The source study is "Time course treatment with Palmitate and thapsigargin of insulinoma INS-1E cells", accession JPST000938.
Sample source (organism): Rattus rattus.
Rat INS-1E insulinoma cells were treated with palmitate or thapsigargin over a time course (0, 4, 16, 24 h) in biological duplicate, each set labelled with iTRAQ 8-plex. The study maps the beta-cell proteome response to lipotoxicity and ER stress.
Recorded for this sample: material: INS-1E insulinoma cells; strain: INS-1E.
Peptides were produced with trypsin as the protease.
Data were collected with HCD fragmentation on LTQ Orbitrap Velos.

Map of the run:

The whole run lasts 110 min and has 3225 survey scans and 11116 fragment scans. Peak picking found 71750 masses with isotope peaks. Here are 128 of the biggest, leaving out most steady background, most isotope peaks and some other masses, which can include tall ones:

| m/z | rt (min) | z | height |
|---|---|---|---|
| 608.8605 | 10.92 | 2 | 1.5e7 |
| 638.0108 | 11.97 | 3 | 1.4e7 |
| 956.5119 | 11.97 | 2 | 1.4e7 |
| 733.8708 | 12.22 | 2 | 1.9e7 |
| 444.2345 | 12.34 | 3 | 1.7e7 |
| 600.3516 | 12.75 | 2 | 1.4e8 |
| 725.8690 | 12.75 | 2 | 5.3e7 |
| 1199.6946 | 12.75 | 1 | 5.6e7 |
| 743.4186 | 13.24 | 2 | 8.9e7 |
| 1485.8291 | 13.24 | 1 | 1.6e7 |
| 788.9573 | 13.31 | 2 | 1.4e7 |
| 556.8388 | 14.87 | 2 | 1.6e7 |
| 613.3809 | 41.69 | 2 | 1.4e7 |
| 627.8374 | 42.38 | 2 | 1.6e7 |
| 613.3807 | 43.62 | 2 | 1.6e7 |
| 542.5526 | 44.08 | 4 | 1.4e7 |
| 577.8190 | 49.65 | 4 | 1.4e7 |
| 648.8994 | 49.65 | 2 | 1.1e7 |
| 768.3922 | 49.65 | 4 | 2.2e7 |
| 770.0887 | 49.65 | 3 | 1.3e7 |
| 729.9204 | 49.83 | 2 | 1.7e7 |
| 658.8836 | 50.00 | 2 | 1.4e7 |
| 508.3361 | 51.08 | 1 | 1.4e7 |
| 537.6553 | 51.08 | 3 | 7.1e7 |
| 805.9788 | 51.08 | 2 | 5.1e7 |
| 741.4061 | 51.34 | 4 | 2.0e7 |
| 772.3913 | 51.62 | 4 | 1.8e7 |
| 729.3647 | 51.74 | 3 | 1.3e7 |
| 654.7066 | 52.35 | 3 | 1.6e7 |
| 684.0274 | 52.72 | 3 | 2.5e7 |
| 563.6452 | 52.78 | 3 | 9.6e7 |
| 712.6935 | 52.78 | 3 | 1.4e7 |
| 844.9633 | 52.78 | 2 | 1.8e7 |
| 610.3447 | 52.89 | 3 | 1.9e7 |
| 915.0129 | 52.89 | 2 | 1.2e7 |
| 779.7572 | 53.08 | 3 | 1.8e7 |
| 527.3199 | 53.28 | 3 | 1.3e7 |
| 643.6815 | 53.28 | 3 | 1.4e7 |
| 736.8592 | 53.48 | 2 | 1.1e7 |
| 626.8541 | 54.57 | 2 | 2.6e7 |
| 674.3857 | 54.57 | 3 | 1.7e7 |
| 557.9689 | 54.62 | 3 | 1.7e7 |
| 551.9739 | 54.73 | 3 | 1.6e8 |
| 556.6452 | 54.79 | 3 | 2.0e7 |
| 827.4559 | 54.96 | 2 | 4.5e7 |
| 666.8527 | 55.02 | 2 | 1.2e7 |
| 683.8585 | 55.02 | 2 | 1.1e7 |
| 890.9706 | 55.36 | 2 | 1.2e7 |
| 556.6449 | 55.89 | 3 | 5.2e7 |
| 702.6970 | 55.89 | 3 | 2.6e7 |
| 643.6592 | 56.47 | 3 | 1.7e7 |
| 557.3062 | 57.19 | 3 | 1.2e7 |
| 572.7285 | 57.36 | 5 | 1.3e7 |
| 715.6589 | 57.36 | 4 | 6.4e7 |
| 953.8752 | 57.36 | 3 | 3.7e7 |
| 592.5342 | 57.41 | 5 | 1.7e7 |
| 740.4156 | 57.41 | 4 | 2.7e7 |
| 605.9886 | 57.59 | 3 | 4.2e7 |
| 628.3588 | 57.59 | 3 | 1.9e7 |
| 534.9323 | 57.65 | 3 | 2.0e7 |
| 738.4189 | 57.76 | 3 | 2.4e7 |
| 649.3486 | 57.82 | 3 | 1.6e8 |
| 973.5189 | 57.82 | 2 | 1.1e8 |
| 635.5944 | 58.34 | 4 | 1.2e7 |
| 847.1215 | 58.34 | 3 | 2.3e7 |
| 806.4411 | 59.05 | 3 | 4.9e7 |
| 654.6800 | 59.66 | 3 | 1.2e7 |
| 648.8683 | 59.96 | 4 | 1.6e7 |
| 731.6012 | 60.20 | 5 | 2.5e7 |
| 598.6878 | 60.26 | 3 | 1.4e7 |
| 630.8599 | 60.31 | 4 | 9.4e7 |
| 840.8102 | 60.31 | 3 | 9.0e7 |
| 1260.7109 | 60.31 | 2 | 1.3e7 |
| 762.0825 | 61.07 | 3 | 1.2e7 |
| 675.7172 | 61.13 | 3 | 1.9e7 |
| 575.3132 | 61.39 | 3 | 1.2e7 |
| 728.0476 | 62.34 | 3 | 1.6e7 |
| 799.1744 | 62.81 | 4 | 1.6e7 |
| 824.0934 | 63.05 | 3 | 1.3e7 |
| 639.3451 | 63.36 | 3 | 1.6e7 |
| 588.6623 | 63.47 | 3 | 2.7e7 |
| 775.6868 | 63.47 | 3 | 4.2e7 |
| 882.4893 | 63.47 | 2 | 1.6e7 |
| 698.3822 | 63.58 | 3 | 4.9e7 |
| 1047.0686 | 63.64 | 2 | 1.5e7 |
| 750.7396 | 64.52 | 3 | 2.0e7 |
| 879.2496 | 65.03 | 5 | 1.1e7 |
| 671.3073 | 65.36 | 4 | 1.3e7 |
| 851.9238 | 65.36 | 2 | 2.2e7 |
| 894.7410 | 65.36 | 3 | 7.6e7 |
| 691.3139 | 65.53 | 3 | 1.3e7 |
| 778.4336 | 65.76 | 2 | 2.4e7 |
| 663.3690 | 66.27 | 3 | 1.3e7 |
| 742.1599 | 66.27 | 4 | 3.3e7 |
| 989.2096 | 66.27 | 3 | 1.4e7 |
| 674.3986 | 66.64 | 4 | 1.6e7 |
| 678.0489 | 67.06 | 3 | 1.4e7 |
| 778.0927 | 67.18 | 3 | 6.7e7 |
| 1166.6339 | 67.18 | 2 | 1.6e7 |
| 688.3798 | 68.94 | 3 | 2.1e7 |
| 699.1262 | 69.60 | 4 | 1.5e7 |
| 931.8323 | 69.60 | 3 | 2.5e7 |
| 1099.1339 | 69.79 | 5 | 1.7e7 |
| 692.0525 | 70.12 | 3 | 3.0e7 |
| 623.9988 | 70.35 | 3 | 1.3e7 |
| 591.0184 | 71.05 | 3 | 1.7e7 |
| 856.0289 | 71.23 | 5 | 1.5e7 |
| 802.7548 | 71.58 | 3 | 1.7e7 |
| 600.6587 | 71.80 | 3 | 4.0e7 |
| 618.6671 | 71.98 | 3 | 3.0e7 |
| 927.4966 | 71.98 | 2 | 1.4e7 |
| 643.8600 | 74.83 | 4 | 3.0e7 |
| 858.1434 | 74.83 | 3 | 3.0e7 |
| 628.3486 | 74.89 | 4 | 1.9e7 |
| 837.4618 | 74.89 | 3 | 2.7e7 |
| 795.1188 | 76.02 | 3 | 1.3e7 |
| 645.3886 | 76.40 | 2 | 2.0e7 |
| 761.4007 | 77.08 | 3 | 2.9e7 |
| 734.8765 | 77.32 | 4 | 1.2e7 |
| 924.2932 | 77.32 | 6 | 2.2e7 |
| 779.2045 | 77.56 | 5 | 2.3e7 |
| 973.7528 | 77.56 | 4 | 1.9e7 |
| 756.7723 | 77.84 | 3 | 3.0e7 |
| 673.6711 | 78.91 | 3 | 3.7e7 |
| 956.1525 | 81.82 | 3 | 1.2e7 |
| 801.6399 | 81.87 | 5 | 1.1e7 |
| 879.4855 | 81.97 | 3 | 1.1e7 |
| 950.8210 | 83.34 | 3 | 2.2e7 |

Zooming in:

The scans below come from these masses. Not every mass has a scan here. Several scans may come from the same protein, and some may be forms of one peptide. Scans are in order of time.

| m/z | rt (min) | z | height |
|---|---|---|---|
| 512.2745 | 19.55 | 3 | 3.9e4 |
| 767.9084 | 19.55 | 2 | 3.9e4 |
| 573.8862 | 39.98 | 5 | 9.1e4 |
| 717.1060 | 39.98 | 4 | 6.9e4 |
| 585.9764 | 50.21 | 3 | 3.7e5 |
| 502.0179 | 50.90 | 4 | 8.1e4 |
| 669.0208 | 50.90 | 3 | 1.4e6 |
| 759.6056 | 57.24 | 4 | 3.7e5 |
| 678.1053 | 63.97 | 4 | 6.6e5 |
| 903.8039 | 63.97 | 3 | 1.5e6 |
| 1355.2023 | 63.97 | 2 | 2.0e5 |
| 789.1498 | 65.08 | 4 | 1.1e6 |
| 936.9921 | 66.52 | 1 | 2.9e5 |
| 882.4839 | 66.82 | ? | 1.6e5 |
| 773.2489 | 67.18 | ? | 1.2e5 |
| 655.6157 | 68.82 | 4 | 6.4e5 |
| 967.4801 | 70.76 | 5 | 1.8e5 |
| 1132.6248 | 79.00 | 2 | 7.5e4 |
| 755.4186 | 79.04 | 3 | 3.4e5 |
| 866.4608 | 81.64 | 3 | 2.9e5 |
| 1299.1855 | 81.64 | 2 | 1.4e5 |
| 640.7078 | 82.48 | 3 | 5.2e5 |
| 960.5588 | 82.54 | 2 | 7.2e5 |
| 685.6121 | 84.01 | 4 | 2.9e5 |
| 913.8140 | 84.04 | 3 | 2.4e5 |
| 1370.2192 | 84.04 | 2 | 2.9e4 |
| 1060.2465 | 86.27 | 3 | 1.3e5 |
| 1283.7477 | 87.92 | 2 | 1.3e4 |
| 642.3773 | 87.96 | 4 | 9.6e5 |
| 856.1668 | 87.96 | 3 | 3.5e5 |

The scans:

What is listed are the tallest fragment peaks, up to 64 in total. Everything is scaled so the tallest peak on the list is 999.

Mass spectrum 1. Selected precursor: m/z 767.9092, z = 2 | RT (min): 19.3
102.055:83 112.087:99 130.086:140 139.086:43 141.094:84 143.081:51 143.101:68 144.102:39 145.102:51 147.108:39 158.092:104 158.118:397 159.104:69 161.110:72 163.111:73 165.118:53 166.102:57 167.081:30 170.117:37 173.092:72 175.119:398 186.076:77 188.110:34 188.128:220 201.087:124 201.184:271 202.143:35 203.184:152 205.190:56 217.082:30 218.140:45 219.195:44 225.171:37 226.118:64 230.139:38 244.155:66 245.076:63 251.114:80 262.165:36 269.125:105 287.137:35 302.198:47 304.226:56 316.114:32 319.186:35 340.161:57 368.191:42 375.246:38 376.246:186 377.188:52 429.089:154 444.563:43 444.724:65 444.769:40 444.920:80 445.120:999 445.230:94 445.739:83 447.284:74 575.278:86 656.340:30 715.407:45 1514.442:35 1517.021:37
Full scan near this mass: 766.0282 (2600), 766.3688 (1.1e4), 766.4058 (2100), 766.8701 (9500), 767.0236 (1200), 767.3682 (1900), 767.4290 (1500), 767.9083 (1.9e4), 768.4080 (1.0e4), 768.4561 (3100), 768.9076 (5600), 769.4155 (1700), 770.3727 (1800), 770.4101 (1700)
Peptide: [+304.2054]-AAERIDEAAER
Reliability: good, 90%
Fragment ions:
* 102.055 = immonium E
* 112.087 = immonium R-NH3
* 158.092 = y_1-NH3+
* 175.119 = y_1+
* 287.137 = y_2-NH3+
* 376.246 = b_1+
* 447.284 = b_2+
* 575.278 = y_5+
* 715.407 = b_4-NH3+

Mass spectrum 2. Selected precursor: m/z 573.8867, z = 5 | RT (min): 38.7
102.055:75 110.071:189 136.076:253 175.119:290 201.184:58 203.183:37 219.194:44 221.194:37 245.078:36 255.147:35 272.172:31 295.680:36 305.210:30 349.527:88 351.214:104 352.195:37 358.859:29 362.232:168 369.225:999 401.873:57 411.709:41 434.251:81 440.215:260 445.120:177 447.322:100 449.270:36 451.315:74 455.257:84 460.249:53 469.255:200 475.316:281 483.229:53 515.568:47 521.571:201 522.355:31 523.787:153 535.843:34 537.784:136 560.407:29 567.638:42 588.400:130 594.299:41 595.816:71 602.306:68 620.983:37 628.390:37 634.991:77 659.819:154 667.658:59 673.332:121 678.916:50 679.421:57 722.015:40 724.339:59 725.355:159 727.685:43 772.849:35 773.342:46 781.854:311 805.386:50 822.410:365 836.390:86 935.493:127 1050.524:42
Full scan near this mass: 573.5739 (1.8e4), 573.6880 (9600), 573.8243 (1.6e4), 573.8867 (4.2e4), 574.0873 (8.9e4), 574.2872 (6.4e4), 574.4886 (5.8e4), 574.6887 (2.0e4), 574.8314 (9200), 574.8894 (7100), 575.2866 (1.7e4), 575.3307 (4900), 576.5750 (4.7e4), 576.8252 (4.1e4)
Peptide: [+304.2054]-ERYPSHEDEDLPPRNEIDPPR
Reliability: firm, 99%
Fragment ions:
* 102.055 = immonium E
* 110.071 = immonium H
* 136.076 = immonium Y
* 175.119 = y_1+
* 245.078 = internal-ED
* 255.147 = y_2-NH3+
* 272.172 = y_2+
* 295.680 = b_2++
* 305.210 = cleaved tag
* 351.214 = y_3-H2O+
* 352.195 = y_3-NH3+
* 358.859 = b_6+++
* 369.225 = y_3+
* 401.873 = b_7+++
* 411.709 = y_7-H2O++
* 434.251 = b_1+
* 440.215 = b_8+++
* 460.249 = b_5-H2O++
* 469.255 = b_5++
* 483.229 = b_9+++
* 521.571 = b_10+++
* 537.784 = b_6++
* 594.299 = internal-PPRNE
* 595.816 = y_10++
* 602.306 = b_7++
* 659.819 = b_8++
* 724.339 = b_9++
* 725.355 = internal-PRNEID
* 772.849 = b_10-H2O++
* 773.342 = b_10-NH3++
* 781.854 = b_10++
* 822.410 = y_7-H2O+

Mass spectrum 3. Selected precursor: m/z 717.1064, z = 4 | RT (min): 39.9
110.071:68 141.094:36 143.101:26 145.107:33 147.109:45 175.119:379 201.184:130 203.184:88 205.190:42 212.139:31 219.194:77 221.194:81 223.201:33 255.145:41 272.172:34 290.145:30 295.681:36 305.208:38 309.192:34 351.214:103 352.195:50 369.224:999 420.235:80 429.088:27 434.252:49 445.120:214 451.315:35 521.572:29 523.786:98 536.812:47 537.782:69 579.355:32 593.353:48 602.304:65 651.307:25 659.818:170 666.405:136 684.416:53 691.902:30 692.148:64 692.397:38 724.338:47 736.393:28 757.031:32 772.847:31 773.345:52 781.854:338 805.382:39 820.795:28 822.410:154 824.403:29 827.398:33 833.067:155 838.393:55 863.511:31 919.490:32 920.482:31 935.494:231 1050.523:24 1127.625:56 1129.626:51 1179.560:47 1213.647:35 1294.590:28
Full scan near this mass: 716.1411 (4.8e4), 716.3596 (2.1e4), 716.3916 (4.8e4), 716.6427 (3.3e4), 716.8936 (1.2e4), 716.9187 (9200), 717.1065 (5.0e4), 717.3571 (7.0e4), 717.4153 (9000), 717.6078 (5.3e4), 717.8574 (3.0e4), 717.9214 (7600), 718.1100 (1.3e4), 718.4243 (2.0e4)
The same neutral mass as scan 2, in a different charge state. The peaks in common include scan 2's b_7++, b_8++, b_9++, b_10++, b_10+++, y_1+, y_2+ and y_3+.
Peptide: [+304.2054]-ERYPSHEDEDLPPRNEIDPPR
Reliability: firm, 99%
Fragment ions:
* 110.071 = immonium H
* 175.119 = y_1+
* 255.145 = y_2-NH3+
* 272.172 = y_2+
* 295.681 = b_2++
* 305.208 = cleaved tag
* 351.214 = y_3-H2O+
* 352.195 = y_3-NH3+
* 369.224 = y_3+
* 434.252 = b_1+
* 521.572 = b_10+++
* 537.782 = b_6++
* 602.304 = b_7++
* 651.307 = b_8-NH3++
* 659.818 = b_8++
* 724.338 = b_9++
* 736.393 = b_3-NH3+
* 757.031 = b_16+++
* 772.847 = b_10-H2O++
* 773.345 = b_10-NH3++
* 781.854 = b_10++
* 822.410 = y_7-H2O+
* 833.067 = b_18+++
* 838.393 = b_11++
* 919.490 = b_5-H2O+
* 920.482 = b_5-NH3+

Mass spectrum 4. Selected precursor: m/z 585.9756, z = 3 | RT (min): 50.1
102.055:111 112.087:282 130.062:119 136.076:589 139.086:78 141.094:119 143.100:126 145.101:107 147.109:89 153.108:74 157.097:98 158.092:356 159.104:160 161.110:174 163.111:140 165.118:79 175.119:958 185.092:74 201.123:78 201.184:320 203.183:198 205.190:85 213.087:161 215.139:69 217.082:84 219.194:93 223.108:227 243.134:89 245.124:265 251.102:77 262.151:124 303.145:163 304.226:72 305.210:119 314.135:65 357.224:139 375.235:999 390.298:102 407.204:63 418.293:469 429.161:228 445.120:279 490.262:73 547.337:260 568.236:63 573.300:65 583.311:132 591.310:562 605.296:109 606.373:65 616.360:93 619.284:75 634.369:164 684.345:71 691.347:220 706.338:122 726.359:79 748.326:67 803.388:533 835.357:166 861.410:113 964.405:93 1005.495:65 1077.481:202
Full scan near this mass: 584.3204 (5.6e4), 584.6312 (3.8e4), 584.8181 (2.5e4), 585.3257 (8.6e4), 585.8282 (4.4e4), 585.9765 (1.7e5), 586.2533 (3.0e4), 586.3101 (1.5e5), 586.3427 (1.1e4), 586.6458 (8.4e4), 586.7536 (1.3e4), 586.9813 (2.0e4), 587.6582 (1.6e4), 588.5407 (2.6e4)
Peptide: [+304.2054]-LESYRPDTDLSR
Reliability: firm, 99%
Fragment ions:
* 102.055 = immonium E
* 112.087 = immonium R-NH3
* 136.076 = immonium Y
* 158.092 = y_1-NH3+
* 175.119 = y_1+
* 185.092 = internal-PD-CO
* 201.123 = internal-LS
* 213.087 = internal-PD
* 217.082 = internal-ES
* 223.108 = internal-SY-CO
* 245.124 = y_2-NH3+
* 251.102 = internal-SY
* 262.151 = y_2+
* 305.210 = cleaved tag
* 314.135 = internal-PDT
* 357.224 = y_3-H2O+
* 375.235 = y_3+
* 390.298 = a_1+
* 407.204 = internal-SYR
* 418.293 = b_1+
* 429.161 = internal-PDTD
* 490.262 = y_4+
* 547.337 = b_2+
* 573.300 = y_5-H2O+
* 583.311 = b_7++
* 591.310 = y_5+
* 605.296 = y_10++
* 606.373 = a_3+
* 616.360 = b_3-H2O+
* 634.369 = b_3+
* 691.347 = b_9++
* 706.338 = y_6+
* 803.388 = y_7+

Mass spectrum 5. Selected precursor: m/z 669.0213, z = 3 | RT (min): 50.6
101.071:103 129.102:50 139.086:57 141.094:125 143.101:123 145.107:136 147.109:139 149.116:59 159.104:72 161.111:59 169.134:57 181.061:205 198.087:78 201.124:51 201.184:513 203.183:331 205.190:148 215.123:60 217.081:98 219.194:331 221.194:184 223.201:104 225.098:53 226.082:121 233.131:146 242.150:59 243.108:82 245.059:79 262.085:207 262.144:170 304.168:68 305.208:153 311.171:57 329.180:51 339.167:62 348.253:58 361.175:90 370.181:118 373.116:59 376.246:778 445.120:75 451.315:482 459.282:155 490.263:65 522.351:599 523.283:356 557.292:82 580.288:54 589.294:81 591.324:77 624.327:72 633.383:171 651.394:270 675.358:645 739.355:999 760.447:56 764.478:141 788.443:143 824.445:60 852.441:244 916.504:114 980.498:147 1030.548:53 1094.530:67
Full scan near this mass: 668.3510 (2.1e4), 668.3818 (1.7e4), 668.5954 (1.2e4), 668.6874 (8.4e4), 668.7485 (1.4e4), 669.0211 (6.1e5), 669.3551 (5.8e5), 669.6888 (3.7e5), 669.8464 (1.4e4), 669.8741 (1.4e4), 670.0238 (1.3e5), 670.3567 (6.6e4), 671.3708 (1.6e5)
Peptide: [+304.2054]-AM[+15.9949]TDLQNM[+15.9949]LEAK[+304.2054]
Reliability: firm, 99%
Fragment ions:
* 101.071 = immonium Q
* 217.081 = internal-TD
* 242.150 = internal-LQ
* 243.108 = internal-QN
* 262.085 = internal-NM[+15.9949]
* 305.208 = cleaved tag
* 348.253 = a_1+
* 376.246 = b_1+
* 451.315 = y_1+
* 459.282 = b_2-CH4SO+
* 522.351 = y_2+
* 523.283 = b_2+
* 624.327 = b_3+
* 633.383 = y_3-H2O+
* 651.394 = y_3+
* 675.358 = b_4-CH4SO+
* 739.355 = b_4+
* 764.478 = y_4+
* 788.443 = b_5-CH4SO+
* 824.445 = a_5+
* 852.441 = b_5+
* 916.504 = b_6-CH4SO+
* 980.498 = b_6+
* 1030.548 = b_7-CH4SO+
* 1094.530 = b_7+

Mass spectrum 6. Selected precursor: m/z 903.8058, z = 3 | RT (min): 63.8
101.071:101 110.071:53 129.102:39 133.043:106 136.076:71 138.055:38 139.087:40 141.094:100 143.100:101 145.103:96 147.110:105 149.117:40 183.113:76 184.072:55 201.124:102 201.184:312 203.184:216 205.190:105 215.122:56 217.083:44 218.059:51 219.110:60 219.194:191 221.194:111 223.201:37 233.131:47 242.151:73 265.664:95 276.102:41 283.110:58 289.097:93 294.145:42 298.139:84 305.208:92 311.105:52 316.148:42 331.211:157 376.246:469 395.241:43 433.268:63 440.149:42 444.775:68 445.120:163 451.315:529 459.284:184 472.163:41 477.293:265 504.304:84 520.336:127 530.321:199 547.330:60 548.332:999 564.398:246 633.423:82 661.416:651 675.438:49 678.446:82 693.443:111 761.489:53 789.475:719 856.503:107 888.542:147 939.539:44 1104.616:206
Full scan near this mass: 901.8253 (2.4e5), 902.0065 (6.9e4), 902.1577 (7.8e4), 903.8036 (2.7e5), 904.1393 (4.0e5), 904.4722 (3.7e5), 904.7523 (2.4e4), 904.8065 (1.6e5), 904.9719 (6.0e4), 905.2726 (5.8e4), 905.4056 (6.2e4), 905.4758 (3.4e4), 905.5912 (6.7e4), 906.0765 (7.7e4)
Peptide: [+304.2054]-ATAIQVTDISGGC[+57.0215]GAM[+15.9949]YEIK[+304.2054]
Reliability: firm, 99%
Fragment ions:
* 101.071 = immonium Q
* 133.043 = immonium C(cam)
* 136.076 = immonium Y
* 183.113 = internal-VT-H2O
* 201.124 = internal-VT
* 217.083 = internal-TD
* 218.059 = internal-GC[+57.0215]
* 242.151 = internal-IQ
* 276.102 = internal-GAM[+15.9949]
* 283.110 = internal-M[+15.9949]Y-CO
* 289.097 = internal-C[+57.0215]GA
* 298.139 = internal-VTD-H2O
* 305.208 = cleaved tag
* 311.105 = internal-M[+15.9949]Y
* 316.148 = internal-VTD
* 376.246 = b_1+
* 440.149 = internal-M[+15.9949]YE
* 451.315 = y_1+
* 459.284 = b_2-H2O+
* 477.293 = b_2+
* 520.336 = a_3+
* 530.321 = b_3-H2O+
* 548.332 = b_3+
* 564.398 = y_2+
* 633.423 = a_4+
* 661.416 = b_4+
* 675.438 = y_3-H2O+
* 693.443 = y_3+
* 761.489 = a_5+
* 789.475 = b_5+
* 856.503 = y_4+
* 888.542 = b_6+
* 939.539 = y_5-CH4SO+
* 1104.616 = b_8+

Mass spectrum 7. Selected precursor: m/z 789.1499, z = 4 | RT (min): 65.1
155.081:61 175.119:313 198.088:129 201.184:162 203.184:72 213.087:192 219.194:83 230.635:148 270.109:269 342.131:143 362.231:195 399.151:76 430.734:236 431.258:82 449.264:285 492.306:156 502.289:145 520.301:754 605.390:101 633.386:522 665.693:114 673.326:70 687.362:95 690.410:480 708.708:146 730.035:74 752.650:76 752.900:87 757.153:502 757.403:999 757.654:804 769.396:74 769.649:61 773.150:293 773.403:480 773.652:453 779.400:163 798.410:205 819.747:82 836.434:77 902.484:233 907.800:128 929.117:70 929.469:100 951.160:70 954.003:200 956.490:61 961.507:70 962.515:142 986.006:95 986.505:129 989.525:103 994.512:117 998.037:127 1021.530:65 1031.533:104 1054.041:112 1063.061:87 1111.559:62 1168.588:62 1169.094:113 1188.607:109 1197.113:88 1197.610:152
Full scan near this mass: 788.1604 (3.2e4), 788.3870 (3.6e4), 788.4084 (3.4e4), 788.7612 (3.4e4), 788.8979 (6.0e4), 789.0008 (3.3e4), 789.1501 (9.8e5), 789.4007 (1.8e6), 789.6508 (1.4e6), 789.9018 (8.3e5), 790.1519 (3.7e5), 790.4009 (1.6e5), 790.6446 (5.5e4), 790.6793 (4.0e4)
Peptide: [+304.2054]-GSALGPDEAGGELERLM[+15.9949]VTM[+15.9949]LTERER
Reliability: good, 90%
Fragment ions:
* 175.119 = y_1+
* 230.635 = y_3++
* 270.109 = internal-GPD
* 342.131 = internal-PDE
* 362.231 = b_1+
* 399.151 = internal-GPDE
* 431.258 = b_2-H2O+
* 449.264 = b_2+
* 492.306 = a_3+
* 502.289 = b_3-H2O+
* 520.301 = b_3+
* 605.390 = a_4+
* 633.386 = b_4+
* 665.693 = y_16+++
* 673.326 = y_5-NH3+
* 690.410 = b_5+
* 773.150 = precursor-CH4SO++++
* 773.403 = precursor-CH4SO++++ 13C
* 773.652 = precursor-CH4SO++++ 13C2
* 902.484 = b_7+
* 989.525 = y_16-NH3++
* 998.037 = y_16++
* 1031.533 = b_8+

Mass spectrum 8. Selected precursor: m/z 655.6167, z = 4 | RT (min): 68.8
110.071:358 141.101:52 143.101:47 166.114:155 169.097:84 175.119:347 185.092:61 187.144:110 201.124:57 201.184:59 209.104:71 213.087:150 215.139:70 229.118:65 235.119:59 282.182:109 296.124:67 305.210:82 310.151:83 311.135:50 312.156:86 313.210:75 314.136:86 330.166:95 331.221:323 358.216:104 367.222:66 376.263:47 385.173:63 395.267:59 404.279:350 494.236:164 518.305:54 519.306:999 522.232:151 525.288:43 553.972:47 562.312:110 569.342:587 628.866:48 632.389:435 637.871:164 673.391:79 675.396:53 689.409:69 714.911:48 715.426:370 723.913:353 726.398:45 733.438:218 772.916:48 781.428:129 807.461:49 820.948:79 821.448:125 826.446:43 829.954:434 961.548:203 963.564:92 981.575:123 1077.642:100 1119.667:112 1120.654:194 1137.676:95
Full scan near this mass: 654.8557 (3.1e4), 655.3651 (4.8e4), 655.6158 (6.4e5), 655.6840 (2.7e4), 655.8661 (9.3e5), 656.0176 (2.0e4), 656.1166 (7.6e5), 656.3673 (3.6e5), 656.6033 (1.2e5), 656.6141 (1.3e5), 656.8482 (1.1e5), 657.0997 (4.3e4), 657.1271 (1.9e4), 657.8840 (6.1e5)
Peptide: [+304.2054]-VDLTLDPDTAHPALLLSPDRR
Reliability: firm, 99%
Fragment ions:
* 110.071 = immonium H
* 141.101 = internal-PA-CO
* 166.114 = y_2++
* 169.097 = internal-PA
* 175.119 = y_1+
* 185.092 = internal-SP
* 187.144 = internal-LT-CO
* 201.124 = internal-LS
* 209.104 = internal-AH
* 213.087 = internal-DP
* 215.139 = internal-LT
* 229.118 = internal-DL
* 235.119 = internal-HP
* 282.182 = internal-PAL
* 296.124 = internal-PDT-H2O
* 305.210 = cleaved tag
* 310.151 = internal-TAH
* 312.156 = internal-DLT-H2O
* 313.210 = y_2-H2O+
* 314.136 = internal-PDT
* 330.166 = internal-DLT
* 331.221 = y_2+
* 385.173 = internal-PDTA
* 395.267 = internal-PALL
* 404.279 = b_1+
* 519.306 = b_2+
* 522.232 = internal-PDTAH
* 525.288 = y_4-H2O+
* 569.342 = y_10++
* 628.866 = y_11-H2O++
* 632.389 = b_3+
* 637.871 = y_11++
* 673.391 = y_12++
* 714.911 = y_13-H2O++
* 715.426 = b_4-H2O+
* 723.913 = y_13++
* 733.438 = b_4+
* 772.916 = y_14-NH3++
* 781.428 = y_14++
* 820.948 = y_15-H2O++
* 821.448 = y_15-NH3++
* 829.954 = y_15++
* 961.548 = b_6+
* 1119.667 = y_10-H2O+
* 1120.654 = y_10-NH3+
* 1137.676 = y_10+

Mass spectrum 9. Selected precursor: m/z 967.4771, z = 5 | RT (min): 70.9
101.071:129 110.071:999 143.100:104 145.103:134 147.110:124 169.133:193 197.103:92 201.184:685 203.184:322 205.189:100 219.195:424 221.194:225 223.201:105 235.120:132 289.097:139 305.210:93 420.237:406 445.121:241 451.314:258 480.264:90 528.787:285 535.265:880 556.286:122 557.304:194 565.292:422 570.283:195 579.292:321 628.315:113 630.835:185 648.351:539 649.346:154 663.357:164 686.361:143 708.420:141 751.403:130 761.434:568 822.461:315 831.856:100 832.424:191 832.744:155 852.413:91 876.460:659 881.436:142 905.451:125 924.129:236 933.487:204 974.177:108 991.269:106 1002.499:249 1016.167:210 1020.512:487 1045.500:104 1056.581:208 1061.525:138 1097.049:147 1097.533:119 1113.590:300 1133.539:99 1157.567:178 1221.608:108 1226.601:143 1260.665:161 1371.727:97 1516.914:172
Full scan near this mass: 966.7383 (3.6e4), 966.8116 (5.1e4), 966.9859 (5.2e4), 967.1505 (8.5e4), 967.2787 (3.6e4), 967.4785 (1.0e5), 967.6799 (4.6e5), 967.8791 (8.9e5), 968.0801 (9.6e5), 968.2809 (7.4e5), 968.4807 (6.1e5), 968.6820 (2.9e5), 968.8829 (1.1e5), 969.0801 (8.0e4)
Peptide: [+304.2054]-DDILNGSHPVSFDK[+304.2054]AC[+57.0215]EFAGFQC[+57.0215]QIQFGPHNEQK[+304.2054]
Reliability: good, 90%
Fragment ions:
* 101.071 = immonium Q
* 110.071 = immonium H
* 235.120 = internal-HP
* 289.097 = internal-QC[+57.0215]
* 305.210 = cleaved tag
* 420.237 = b_1+
* 451.314 = y_1+
* 480.264 = y_5++
* 528.787 = y_6++
* 535.265 = b_2+
* 557.304 = y_7++
* 570.283 = b_8-NH3++
* 630.835 = y_8++
* 648.351 = b_3+
* 649.346 = b_3+ 13C
* 686.361 = y_9-NH3++
* 708.420 = y_3+
* 751.403 = y_10++
* 761.434 = b_4+
* 822.461 = y_4+
* 1002.499 = b_7-NH3+
* 1056.581 = y_6+
* 1061.525 = y_15++
* 1097.049 = y_16++
* 1097.533 = y_16++ 13C
* 1113.590 = y_7+
* 1226.601 = y_26+++
* 1260.665 = y_8+

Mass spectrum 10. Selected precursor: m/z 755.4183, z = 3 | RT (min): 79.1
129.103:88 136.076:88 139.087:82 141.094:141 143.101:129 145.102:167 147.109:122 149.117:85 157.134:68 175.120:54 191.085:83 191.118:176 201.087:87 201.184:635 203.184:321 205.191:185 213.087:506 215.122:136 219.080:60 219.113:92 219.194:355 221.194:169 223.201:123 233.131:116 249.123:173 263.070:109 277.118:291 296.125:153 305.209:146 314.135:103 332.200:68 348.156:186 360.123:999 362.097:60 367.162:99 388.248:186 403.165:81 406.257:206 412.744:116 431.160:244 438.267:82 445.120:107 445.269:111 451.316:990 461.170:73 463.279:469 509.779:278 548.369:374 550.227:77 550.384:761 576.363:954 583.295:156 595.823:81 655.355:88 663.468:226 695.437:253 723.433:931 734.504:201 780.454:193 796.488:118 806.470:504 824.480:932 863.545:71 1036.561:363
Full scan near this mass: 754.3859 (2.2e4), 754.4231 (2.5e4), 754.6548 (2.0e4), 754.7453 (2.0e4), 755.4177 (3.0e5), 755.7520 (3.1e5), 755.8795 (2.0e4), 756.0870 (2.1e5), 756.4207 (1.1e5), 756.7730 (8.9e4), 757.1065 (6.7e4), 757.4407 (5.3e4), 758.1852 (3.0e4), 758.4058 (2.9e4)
Peptide: [+304.2054]-TGLFTPDM[+15.9949]AFEAIVK[+304.2054]
Reliability: firm, 99%
Fragment ions:
* 191.085 = internal-M[+15.9949]A-CO
* 191.118 = internal-AF-CO
* 201.087 = internal-EA
* 213.087 = internal-PD
* 219.080 = internal-M[+15.9949]A
* 219.113 = internal-AF
* 249.123 = internal-FT
* 263.070 = internal-DM[+15.9949]
* 277.118 = internal-FE
* 296.125 = internal-TPD-H2O
* 305.209 = cleaved tag
* 314.135 = internal-TPD
* 348.156 = internal-AFE
* 360.123 = internal-PDM[+15.9949]
* 406.257 = b_1+
* 431.160 = internal-PDM[+15.9949]A
* 445.269 = b_2-H2O+
* 451.316 = y_1+
* 461.170 = internal-TPDM[+15.9949]
* 463.279 = b_2+
* 548.369 = a_3+
* 550.384 = y_2+
* 576.363 = b_3+
* 663.468 = y_3+
* 695.437 = a_4+
* 723.433 = b_4+
* 734.504 = y_4+
* 796.488 = a_5+
* 806.470 = b_5-H2O+
* 824.480 = b_5+
* 863.545 = y_5+
* 1036.561 = b_7+

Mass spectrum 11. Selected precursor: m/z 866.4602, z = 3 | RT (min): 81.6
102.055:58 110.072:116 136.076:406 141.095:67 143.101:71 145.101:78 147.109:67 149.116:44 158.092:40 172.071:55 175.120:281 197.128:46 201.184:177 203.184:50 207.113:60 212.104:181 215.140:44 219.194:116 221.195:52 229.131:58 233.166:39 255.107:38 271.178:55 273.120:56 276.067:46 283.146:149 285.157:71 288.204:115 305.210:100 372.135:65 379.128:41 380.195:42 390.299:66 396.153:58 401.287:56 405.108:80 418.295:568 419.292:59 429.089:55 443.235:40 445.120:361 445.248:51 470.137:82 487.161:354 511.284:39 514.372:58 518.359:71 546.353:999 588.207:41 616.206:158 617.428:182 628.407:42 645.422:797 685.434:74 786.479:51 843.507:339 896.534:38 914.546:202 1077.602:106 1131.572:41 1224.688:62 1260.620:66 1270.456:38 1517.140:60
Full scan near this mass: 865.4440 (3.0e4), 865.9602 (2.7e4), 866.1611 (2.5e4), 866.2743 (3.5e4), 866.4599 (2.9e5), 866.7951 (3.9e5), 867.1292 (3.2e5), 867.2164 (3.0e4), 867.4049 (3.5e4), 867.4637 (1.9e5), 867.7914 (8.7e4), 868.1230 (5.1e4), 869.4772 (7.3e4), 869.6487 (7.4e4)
Peptide: [+304.2054]-IQVPNC[+57.0215]DEIFYAGTGNLLLR
Reliability: firm, 99%
Fragment ions:
* 102.055 = immonium E
* 136.076 = immonium Y
* 158.092 = y_1-NH3+
* 172.071 = internal-GN
* 175.120 = y_1+
* 197.128 = internal-VP
* 212.104 = internal-PN
* 255.107 = internal-TGN-H2O
* 271.178 = y_2-NH3+
* 273.120 = internal-TGN
* 276.067 = internal-C[+57.0215]D
* 285.157 = internal-GNL
* 288.204 = y_2+
* 305.210 = cleaved tag
* 372.135 = internal-PNC[+57.0215]
* 390.299 = a_1+
* 401.287 = y_3+
* 405.108 = internal-C[+57.0215]DE
* 418.295 = b_1+
* 419.292 = b_1+ 13C
* 487.161 = internal-PNC[+57.0215]D
* 514.372 = y_4+
* 518.359 = a_2+
* 546.353 = b_2+
* 616.206 = internal-PNC[+57.0215]DE
* 617.428 = a_3+
* 628.407 = y_5+
* 645.422 = b_3+
* 685.434 = y_6+
* 786.479 = y_7+
* 843.507 = y_8+
* 896.534 = y_9-H2O+
* 914.546 = y_9+
* 1077.602 = y_10+
* 1131.572 = b_7+
* 1224.688 = y_11+
* 1260.620 = b_8+

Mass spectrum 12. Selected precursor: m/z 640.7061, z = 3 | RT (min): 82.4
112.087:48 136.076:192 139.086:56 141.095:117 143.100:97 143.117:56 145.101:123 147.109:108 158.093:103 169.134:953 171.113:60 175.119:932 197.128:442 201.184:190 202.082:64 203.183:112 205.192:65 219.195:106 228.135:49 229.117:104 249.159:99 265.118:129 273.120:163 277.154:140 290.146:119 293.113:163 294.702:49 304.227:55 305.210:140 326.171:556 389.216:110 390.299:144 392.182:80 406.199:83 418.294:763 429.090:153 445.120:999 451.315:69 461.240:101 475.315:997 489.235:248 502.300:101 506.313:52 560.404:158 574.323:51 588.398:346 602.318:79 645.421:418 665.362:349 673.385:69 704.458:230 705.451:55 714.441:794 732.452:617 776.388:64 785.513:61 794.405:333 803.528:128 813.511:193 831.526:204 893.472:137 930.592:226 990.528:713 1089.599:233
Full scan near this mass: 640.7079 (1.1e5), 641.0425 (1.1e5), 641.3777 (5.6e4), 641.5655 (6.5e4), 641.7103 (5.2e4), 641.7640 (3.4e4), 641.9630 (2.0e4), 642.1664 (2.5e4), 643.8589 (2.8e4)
Peptide: [+304.2054]-LGLGSVVPVEYLVDR
Reliability: firm, 99%
Fragment ions:
* 112.087 = immonium R-NH3
* 136.076 = immonium Y
* 143.117 = internal-GL-CO
* 158.093 = y_1-NH3+
* 169.134 = internal-VP-CO
* 171.113 = internal-GL
* 175.119 = y_1+
* 197.128 = internal-VP
* 228.135 = internal-GLG
* 229.117 = internal-VE
* 249.159 = internal-YL-CO
* 265.118 = internal-EY-CO
* 273.120 = y_2-NH3+
* 277.154 = internal-YL
* 290.146 = y_2+
* 293.113 = internal-EY
* 305.210 = cleaved tag
* 326.171 = internal-PVE
* 389.216 = y_3+
* 390.299 = a_1+
* 392.182 = internal-VEY
* 406.199 = internal-EYL
* 418.294 = b_1+
* 475.315 = b_2+
* 489.235 = internal-PVEY
* 502.300 = y_4+
* 560.404 = a_3+
* 588.398 = b_3+
* 602.318 = internal-PVEYL
* 645.421 = b_4+
* 665.362 = y_5+
* 704.458 = a_5+
* 705.451 = a_5+ 13C
* 714.441 = b_5-H2O+
* 732.452 = b_5+
* 776.388 = y_6-H2O+
* 794.405 = y_6+
* 803.528 = a_6+
* 813.511 = b_6-H2O+
* 831.526 = b_6+
* 893.472 = y_7+
* 930.592 = b_7+
* 990.528 = y_8+
* 1089.599 = y_9+

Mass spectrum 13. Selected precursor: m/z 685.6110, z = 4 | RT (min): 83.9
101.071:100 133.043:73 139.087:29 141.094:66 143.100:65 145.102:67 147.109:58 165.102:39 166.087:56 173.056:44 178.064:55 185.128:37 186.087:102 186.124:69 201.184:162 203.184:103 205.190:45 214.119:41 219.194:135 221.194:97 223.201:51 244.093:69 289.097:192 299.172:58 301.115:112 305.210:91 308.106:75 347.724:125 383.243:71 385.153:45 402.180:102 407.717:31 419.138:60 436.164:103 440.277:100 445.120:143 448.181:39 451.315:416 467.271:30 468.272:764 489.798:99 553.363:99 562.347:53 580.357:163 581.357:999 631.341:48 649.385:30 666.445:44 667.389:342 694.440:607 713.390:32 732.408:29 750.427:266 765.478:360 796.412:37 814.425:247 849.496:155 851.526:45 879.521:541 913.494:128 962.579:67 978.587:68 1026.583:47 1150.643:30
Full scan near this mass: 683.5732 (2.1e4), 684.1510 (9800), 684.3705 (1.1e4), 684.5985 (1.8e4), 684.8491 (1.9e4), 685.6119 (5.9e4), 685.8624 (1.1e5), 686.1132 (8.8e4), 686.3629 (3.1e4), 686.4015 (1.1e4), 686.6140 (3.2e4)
Peptide: [+304.2054]-YILANVGDQFC[+57.0215]QLVM[+15.9949]SEK[+304.2054]
Reliability: firm, 99%
Fragment ions:
* 101.071 = immonium Q
* 133.043 = immonium C(cam)
* 173.056 = internal-GD
* 185.128 = internal-LA
* 186.087 = internal-AN
* 186.124 = internal-NV-CO
* 214.119 = internal-NV
* 244.093 = internal-DQ
* 289.097 = internal-C[+57.0215]Q
* 299.172 = internal-LAN
* 301.115 = internal-GDQ
* 305.210 = cleaved tag
* 308.106 = internal-FC[+57.0215]
* 402.180 = internal-C[+57.0215]QL
* 407.717 = y_4++
* 436.164 = internal-QFC[+57.0215]
* 440.277 = a_1+
* 448.181 = internal-GDQF
* 451.315 = y_1+
* 468.272 = b_1+
* 553.363 = a_2+
* 562.347 = y_2-H2O+
* 580.357 = y_2+
* 581.357 = b_2+
* 649.385 = y_3-H2O+
* 666.445 = a_3+
* 667.389 = y_3+
* 694.440 = b_3+
* 750.427 = y_4-CH4SO+
* 765.478 = b_4+
* 796.412 = y_4-H2O+
* 814.425 = y_4+
* 849.496 = y_5-CH4SO+
* 851.526 = a_5+
* 879.521 = b_5+
* 913.494 = y_5+
* 962.579 = y_6-CH4SO+
* 978.587 = b_6+
* 1026.583 = y_6+
* 1150.643 = b_8+

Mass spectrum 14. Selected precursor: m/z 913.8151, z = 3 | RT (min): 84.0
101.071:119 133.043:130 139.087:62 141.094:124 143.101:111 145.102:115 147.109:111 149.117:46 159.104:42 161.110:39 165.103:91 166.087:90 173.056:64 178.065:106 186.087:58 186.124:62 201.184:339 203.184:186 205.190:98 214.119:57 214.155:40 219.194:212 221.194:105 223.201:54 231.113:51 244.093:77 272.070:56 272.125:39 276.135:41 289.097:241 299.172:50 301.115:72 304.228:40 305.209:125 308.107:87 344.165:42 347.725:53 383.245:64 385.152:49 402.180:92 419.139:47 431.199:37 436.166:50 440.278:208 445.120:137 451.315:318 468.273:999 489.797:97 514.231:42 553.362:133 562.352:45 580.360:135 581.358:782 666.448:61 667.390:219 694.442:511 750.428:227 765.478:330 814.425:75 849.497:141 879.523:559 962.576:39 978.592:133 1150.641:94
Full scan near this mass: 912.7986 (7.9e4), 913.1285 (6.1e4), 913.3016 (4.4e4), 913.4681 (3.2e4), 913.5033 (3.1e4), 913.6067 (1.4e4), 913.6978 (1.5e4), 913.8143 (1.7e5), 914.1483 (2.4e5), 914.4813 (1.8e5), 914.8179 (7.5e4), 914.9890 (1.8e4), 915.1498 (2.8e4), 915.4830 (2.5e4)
Same neutral mass as scan 13, in a different charge state and at about the same time. Shared peaks include scan 13's b_4+, b_5+, b_6+, b_8+, y_1+, y_2+, y_3+ and y_4+.
Peptide: [+304.2054]-YILANVGDQFC[+57.0215]QLVM[+15.9949]SEK[+304.2054]
Reliability: firm, 99%
Fragment ions:
* 101.071 = immonium Q
* 133.043 = immonium C(cam)
* 173.056 = internal-GD
* 186.087 = internal-AN
* 186.124 = internal-NV-CO
* 214.119 = internal-NV
* 244.093 = internal-DQ
* 272.125 = internal-VGD
* 276.135 = internal-QF
* 289.097 = internal-C[+57.0215]Q
* 299.172 = internal-LAN
* 301.115 = internal-GDQ
* 305.209 = cleaved tag
* 308.107 = internal-FC[+57.0215]
* 402.180 = internal-C[+57.0215]QL
* 436.166 = internal-QFC[+57.0215]
* 440.278 = a_1+
* 451.315 = y_1+
* 468.273 = b_1+
* 553.362 = a_2+
* 562.352 = y_2-H2O+
* 580.360 = y_2+
* 581.358 = b_2+
* 666.448 = a_3+
* 667.390 = y_3+
* 694.442 = b_3+
* 750.428 = y_4-CH4SO+
* 765.478 = b_4+
* 814.425 = y_4+
* 849.497 = y_5-CH4SO+
* 879.523 = b_5+
* 962.576 = y_6-CH4SO+
* 978.592 = b_6+
* 1150.641 = b_8+

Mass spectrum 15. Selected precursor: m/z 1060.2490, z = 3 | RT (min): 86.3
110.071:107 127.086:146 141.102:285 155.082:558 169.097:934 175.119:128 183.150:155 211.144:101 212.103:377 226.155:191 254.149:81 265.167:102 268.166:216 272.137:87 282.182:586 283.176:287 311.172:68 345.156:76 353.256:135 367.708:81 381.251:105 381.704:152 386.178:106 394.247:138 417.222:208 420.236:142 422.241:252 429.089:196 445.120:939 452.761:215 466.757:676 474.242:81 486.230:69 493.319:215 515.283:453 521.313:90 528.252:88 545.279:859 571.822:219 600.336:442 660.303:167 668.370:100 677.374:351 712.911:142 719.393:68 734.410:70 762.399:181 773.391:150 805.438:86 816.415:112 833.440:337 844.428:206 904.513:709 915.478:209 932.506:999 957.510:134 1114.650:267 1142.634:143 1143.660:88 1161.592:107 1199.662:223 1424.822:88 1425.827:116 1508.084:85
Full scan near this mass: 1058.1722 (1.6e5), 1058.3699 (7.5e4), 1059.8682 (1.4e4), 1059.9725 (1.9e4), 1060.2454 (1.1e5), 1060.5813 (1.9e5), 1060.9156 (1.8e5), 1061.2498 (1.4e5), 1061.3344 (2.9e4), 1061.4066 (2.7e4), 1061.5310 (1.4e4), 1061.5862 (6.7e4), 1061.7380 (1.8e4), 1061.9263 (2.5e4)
Peptide: [+304.2054]-DRGEAVPLGPGVPALVANGFLALDAANNR
Reliability: firm, 99%
Fragment ions:
* 127.086 = internal-GP-CO
* 141.102 = internal-PA-CO
* 155.082 = internal-GP
* 169.097 = internal-PA
* 175.119 = y_1+
* 183.150 = internal-PL-CO
* 211.144 = internal-PL
* 212.103 = internal-GPG
* 254.149 = internal-PGV
* 268.166 = internal-AVP
* 272.137 = y_2-NH3+
* 282.182 = internal-PAL
* 311.172 = internal-GPGV
* 381.251 = internal-AVPL
* 381.704 = b_4++
* 386.178 = y_3-NH3+
* 417.222 = b_5++
* 420.236 = b_1+
* 422.241 = internal-PLGPG
* 466.757 = b_6++
* 474.242 = y_4+
* 515.283 = b_7++
* 521.313 = internal-PLGPGV
* 528.252 = y_5-NH3+
* 545.279 = y_5+
* 571.822 = b_8++
* 600.336 = b_9++
* 660.303 = y_6+
* 668.370 = b_11-H2O++
* 677.374 = b_11++
* 734.410 = a_4+
* 762.399 = b_4+
* 773.391 = y_7+
* 805.438 = a_5+
* 816.415 = b_5-NH3+
* 833.440 = b_5+
* 844.428 = y_8+
* 904.513 = a_6+
* 915.478 = b_6-NH3+
* 932.506 = b_6+
* 957.510 = y_9+
* 1114.650 = a_8+
* 1142.634 = b_8+
* 1161.592 = y_11+
* 1199.662 = b_9+

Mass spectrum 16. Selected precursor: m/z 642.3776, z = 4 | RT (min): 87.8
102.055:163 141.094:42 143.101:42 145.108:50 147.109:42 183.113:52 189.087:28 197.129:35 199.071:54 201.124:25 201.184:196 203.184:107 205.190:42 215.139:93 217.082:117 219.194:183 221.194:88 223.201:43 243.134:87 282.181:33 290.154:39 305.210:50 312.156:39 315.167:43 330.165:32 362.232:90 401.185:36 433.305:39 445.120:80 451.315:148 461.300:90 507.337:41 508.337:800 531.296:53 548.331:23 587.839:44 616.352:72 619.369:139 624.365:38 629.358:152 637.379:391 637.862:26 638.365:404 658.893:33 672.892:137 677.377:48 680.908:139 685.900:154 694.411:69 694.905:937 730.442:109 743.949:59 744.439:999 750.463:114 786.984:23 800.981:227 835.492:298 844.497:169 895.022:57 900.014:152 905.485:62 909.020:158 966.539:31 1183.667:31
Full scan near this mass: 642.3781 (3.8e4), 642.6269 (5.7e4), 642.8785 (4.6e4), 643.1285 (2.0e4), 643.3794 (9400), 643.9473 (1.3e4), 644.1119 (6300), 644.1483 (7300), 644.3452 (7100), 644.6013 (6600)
Peptide: [+304.2054]-GVSELDRLTLVISELEGK[+304.2054]
Reliability: firm, 99%
Fragment ions:
* 102.055 = immonium E
* 183.113 = internal-IS-H2O
* 189.087 = internal-SE-CO
* 197.129 = internal-LT-H2O
* 199.071 = internal-SE-H2O
* 201.124 = internal-IS
* 215.139 = internal-LT
* 217.082 = internal-SE
* 243.134 = internal-EL
* 305.210 = cleaved tag
* 312.156 = internal-SEL-H2O
* 330.165 = internal-SEL
* 362.232 = b_1+
* 433.305 = a_2+
* 451.315 = y_1+
* 461.300 = b_2+
* 508.337 = y_2+
* 531.296 = b_7++
* 548.331 = b_3+
* 587.839 = b_8++
* 619.369 = y_3-H2O+
* 629.358 = b_9-H2O++
* 637.379 = y_3+
* 638.365 = b_9++
* 677.377 = b_4+
* 685.900 = b_10-H2O++
* 694.905 = b_10++
* 744.439 = b_11++
* 750.463 = y_4+
* 800.981 = b_12++
* 835.492 = b_13-H2O++
* 844.497 = b_13++
* 900.014 = b_14-H2O++
* 905.485 = b_6+
* 909.020 = b_14++
* 966.539 = y_6+

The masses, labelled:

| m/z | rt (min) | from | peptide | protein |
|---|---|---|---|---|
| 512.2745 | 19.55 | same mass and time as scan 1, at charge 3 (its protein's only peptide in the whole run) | [+304.2054]-AAERIDEAAER | Pm20d2 (rests on one peptide) |
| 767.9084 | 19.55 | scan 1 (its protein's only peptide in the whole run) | [+304.2054]-AAERIDEAAER | Pm20d2 (rests on one peptide) |
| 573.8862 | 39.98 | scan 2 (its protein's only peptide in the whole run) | [+304.2054]-ERYPSHEDEDLPPRNEIDPPR | Brsk2 (rests on one peptide) |
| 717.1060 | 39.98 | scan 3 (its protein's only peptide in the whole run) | [+304.2054]-ERYPSHEDEDLPPRNEIDPPR | Brsk2 (rests on one peptide) |
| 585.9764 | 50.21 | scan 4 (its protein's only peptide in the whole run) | [+304.2054]-LESYRPDTDLSR | Ccny (rests on one peptide) |
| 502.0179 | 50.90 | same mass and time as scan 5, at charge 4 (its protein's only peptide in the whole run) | [+304.2054]-AM[+15.9949]TDLQNM[+15.9949]LEAK[+304.2054] | Golga3 (rests on one peptide) |
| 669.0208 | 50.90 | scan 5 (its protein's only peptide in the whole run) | [+304.2054]-AM[+15.9949]TDLQNM[+15.9949]LEAK[+304.2054] | Golga3 (rests on one peptide) |
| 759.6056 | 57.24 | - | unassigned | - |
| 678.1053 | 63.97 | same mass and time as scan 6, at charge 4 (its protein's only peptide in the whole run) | [+304.2054]-ATAIQVTDISGGC[+57.0215]GAM[+15.9949]YEIK[+304.2054] | Bola3 (rests on one peptide) |
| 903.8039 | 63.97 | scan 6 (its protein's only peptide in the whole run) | [+304.2054]-ATAIQVTDISGGC[+57.0215]GAM[+15.9949]YEIK[+304.2054] | Bola3 (rests on one peptide) |
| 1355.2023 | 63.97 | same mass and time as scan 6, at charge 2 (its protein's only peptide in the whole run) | [+304.2054]-ATAIQVTDISGGC[+57.0215]GAM[+15.9949]YEIK[+304.2054] | Bola3 (rests on one peptide) |
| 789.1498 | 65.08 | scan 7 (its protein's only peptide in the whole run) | [+304.2054]-GSALGPDEAGGELERLM[+15.9949]VTM[+15.9949]LTERER | RCG54528 (A6JB13) (rests on one peptide) |
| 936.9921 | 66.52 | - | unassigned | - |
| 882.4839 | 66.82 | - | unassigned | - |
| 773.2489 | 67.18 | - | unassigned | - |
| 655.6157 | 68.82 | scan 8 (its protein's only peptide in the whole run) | [+304.2054]-VDLTLDPDTAHPALLLSPDRR | Trim41 (rests on one peptide) |
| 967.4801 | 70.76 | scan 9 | [+304.2054]-DDILNGSHPVSFDK[+304.2054]AC[+57.0215]EFAGFQC[+57.0215]QIQFGPHNEQK[+304.2054] | Tln1 |
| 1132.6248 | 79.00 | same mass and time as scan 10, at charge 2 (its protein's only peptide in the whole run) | [+304.2054]-TGLFTPDM[+15.9949]AFEAIVK[+304.2054] | Dnm2 (or a close relative) (rests on one peptide) |
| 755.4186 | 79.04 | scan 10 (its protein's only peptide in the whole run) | [+304.2054]-TGLFTPDM[+15.9949]AFEAIVK[+304.2054] | Dnm2 (or a close relative) (rests on one peptide) |
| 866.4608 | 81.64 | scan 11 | [+304.2054]-IQVPNC[+57.0215]DEIFYAGTGNLLLR | Copa |
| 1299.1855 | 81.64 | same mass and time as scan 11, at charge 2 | [+304.2054]-IQVPNC[+57.0215]DEIFYAGTGNLLLR | Copa |
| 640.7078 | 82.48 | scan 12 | [+304.2054]-LGLGSVVPVEYLVDR | Kdm3b |
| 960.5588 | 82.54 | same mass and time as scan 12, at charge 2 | [+304.2054]-LGLGSVVPVEYLVDR | Kdm3b |
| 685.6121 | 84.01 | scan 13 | [+304.2054]-YILANVGDQFC[+57.0215]QLVM[+15.9949]SEK[+304.2054] | Kdm3b |
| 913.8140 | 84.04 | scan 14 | [+304.2054]-YILANVGDQFC[+57.0215]QLVM[+15.9949]SEK[+304.2054] | Kdm3b |
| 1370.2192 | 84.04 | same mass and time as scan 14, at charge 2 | [+304.2054]-YILANVGDQFC[+57.0215]QLVM[+15.9949]SEK[+304.2054] | Kdm3b |
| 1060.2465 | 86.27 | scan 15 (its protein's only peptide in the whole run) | [+304.2054]-DRGEAVPLGPGVPALVANGFLALDAANNR | RIKEN cDNA 2510039O18 gene like (A0A8I5ZM35) (rests on one peptide) |
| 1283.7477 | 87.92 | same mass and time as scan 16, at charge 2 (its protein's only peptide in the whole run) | [+304.2054]-GVSELDRLTLVISELEGK[+304.2054] | Trim26 (rests on one peptide) |
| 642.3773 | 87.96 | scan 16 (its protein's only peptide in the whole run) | [+304.2054]-GVSELDRLTLVISELEGK[+304.2054] | Trim26 (rests on one peptide) |
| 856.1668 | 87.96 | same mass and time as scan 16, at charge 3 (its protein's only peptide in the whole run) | [+304.2054]-GVSELDRLTLVISELEGK[+304.2054] | Trim26 (rests on one peptide) |

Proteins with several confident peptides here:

- Scans 12, 13 and 14: 2 peptides of Lysine-specific demethylase (Kdm3b, A0A8I5ZXX2, Rattus norvegicus). These scans cover residues 130-144 and 990-1007 of its 1762 residues.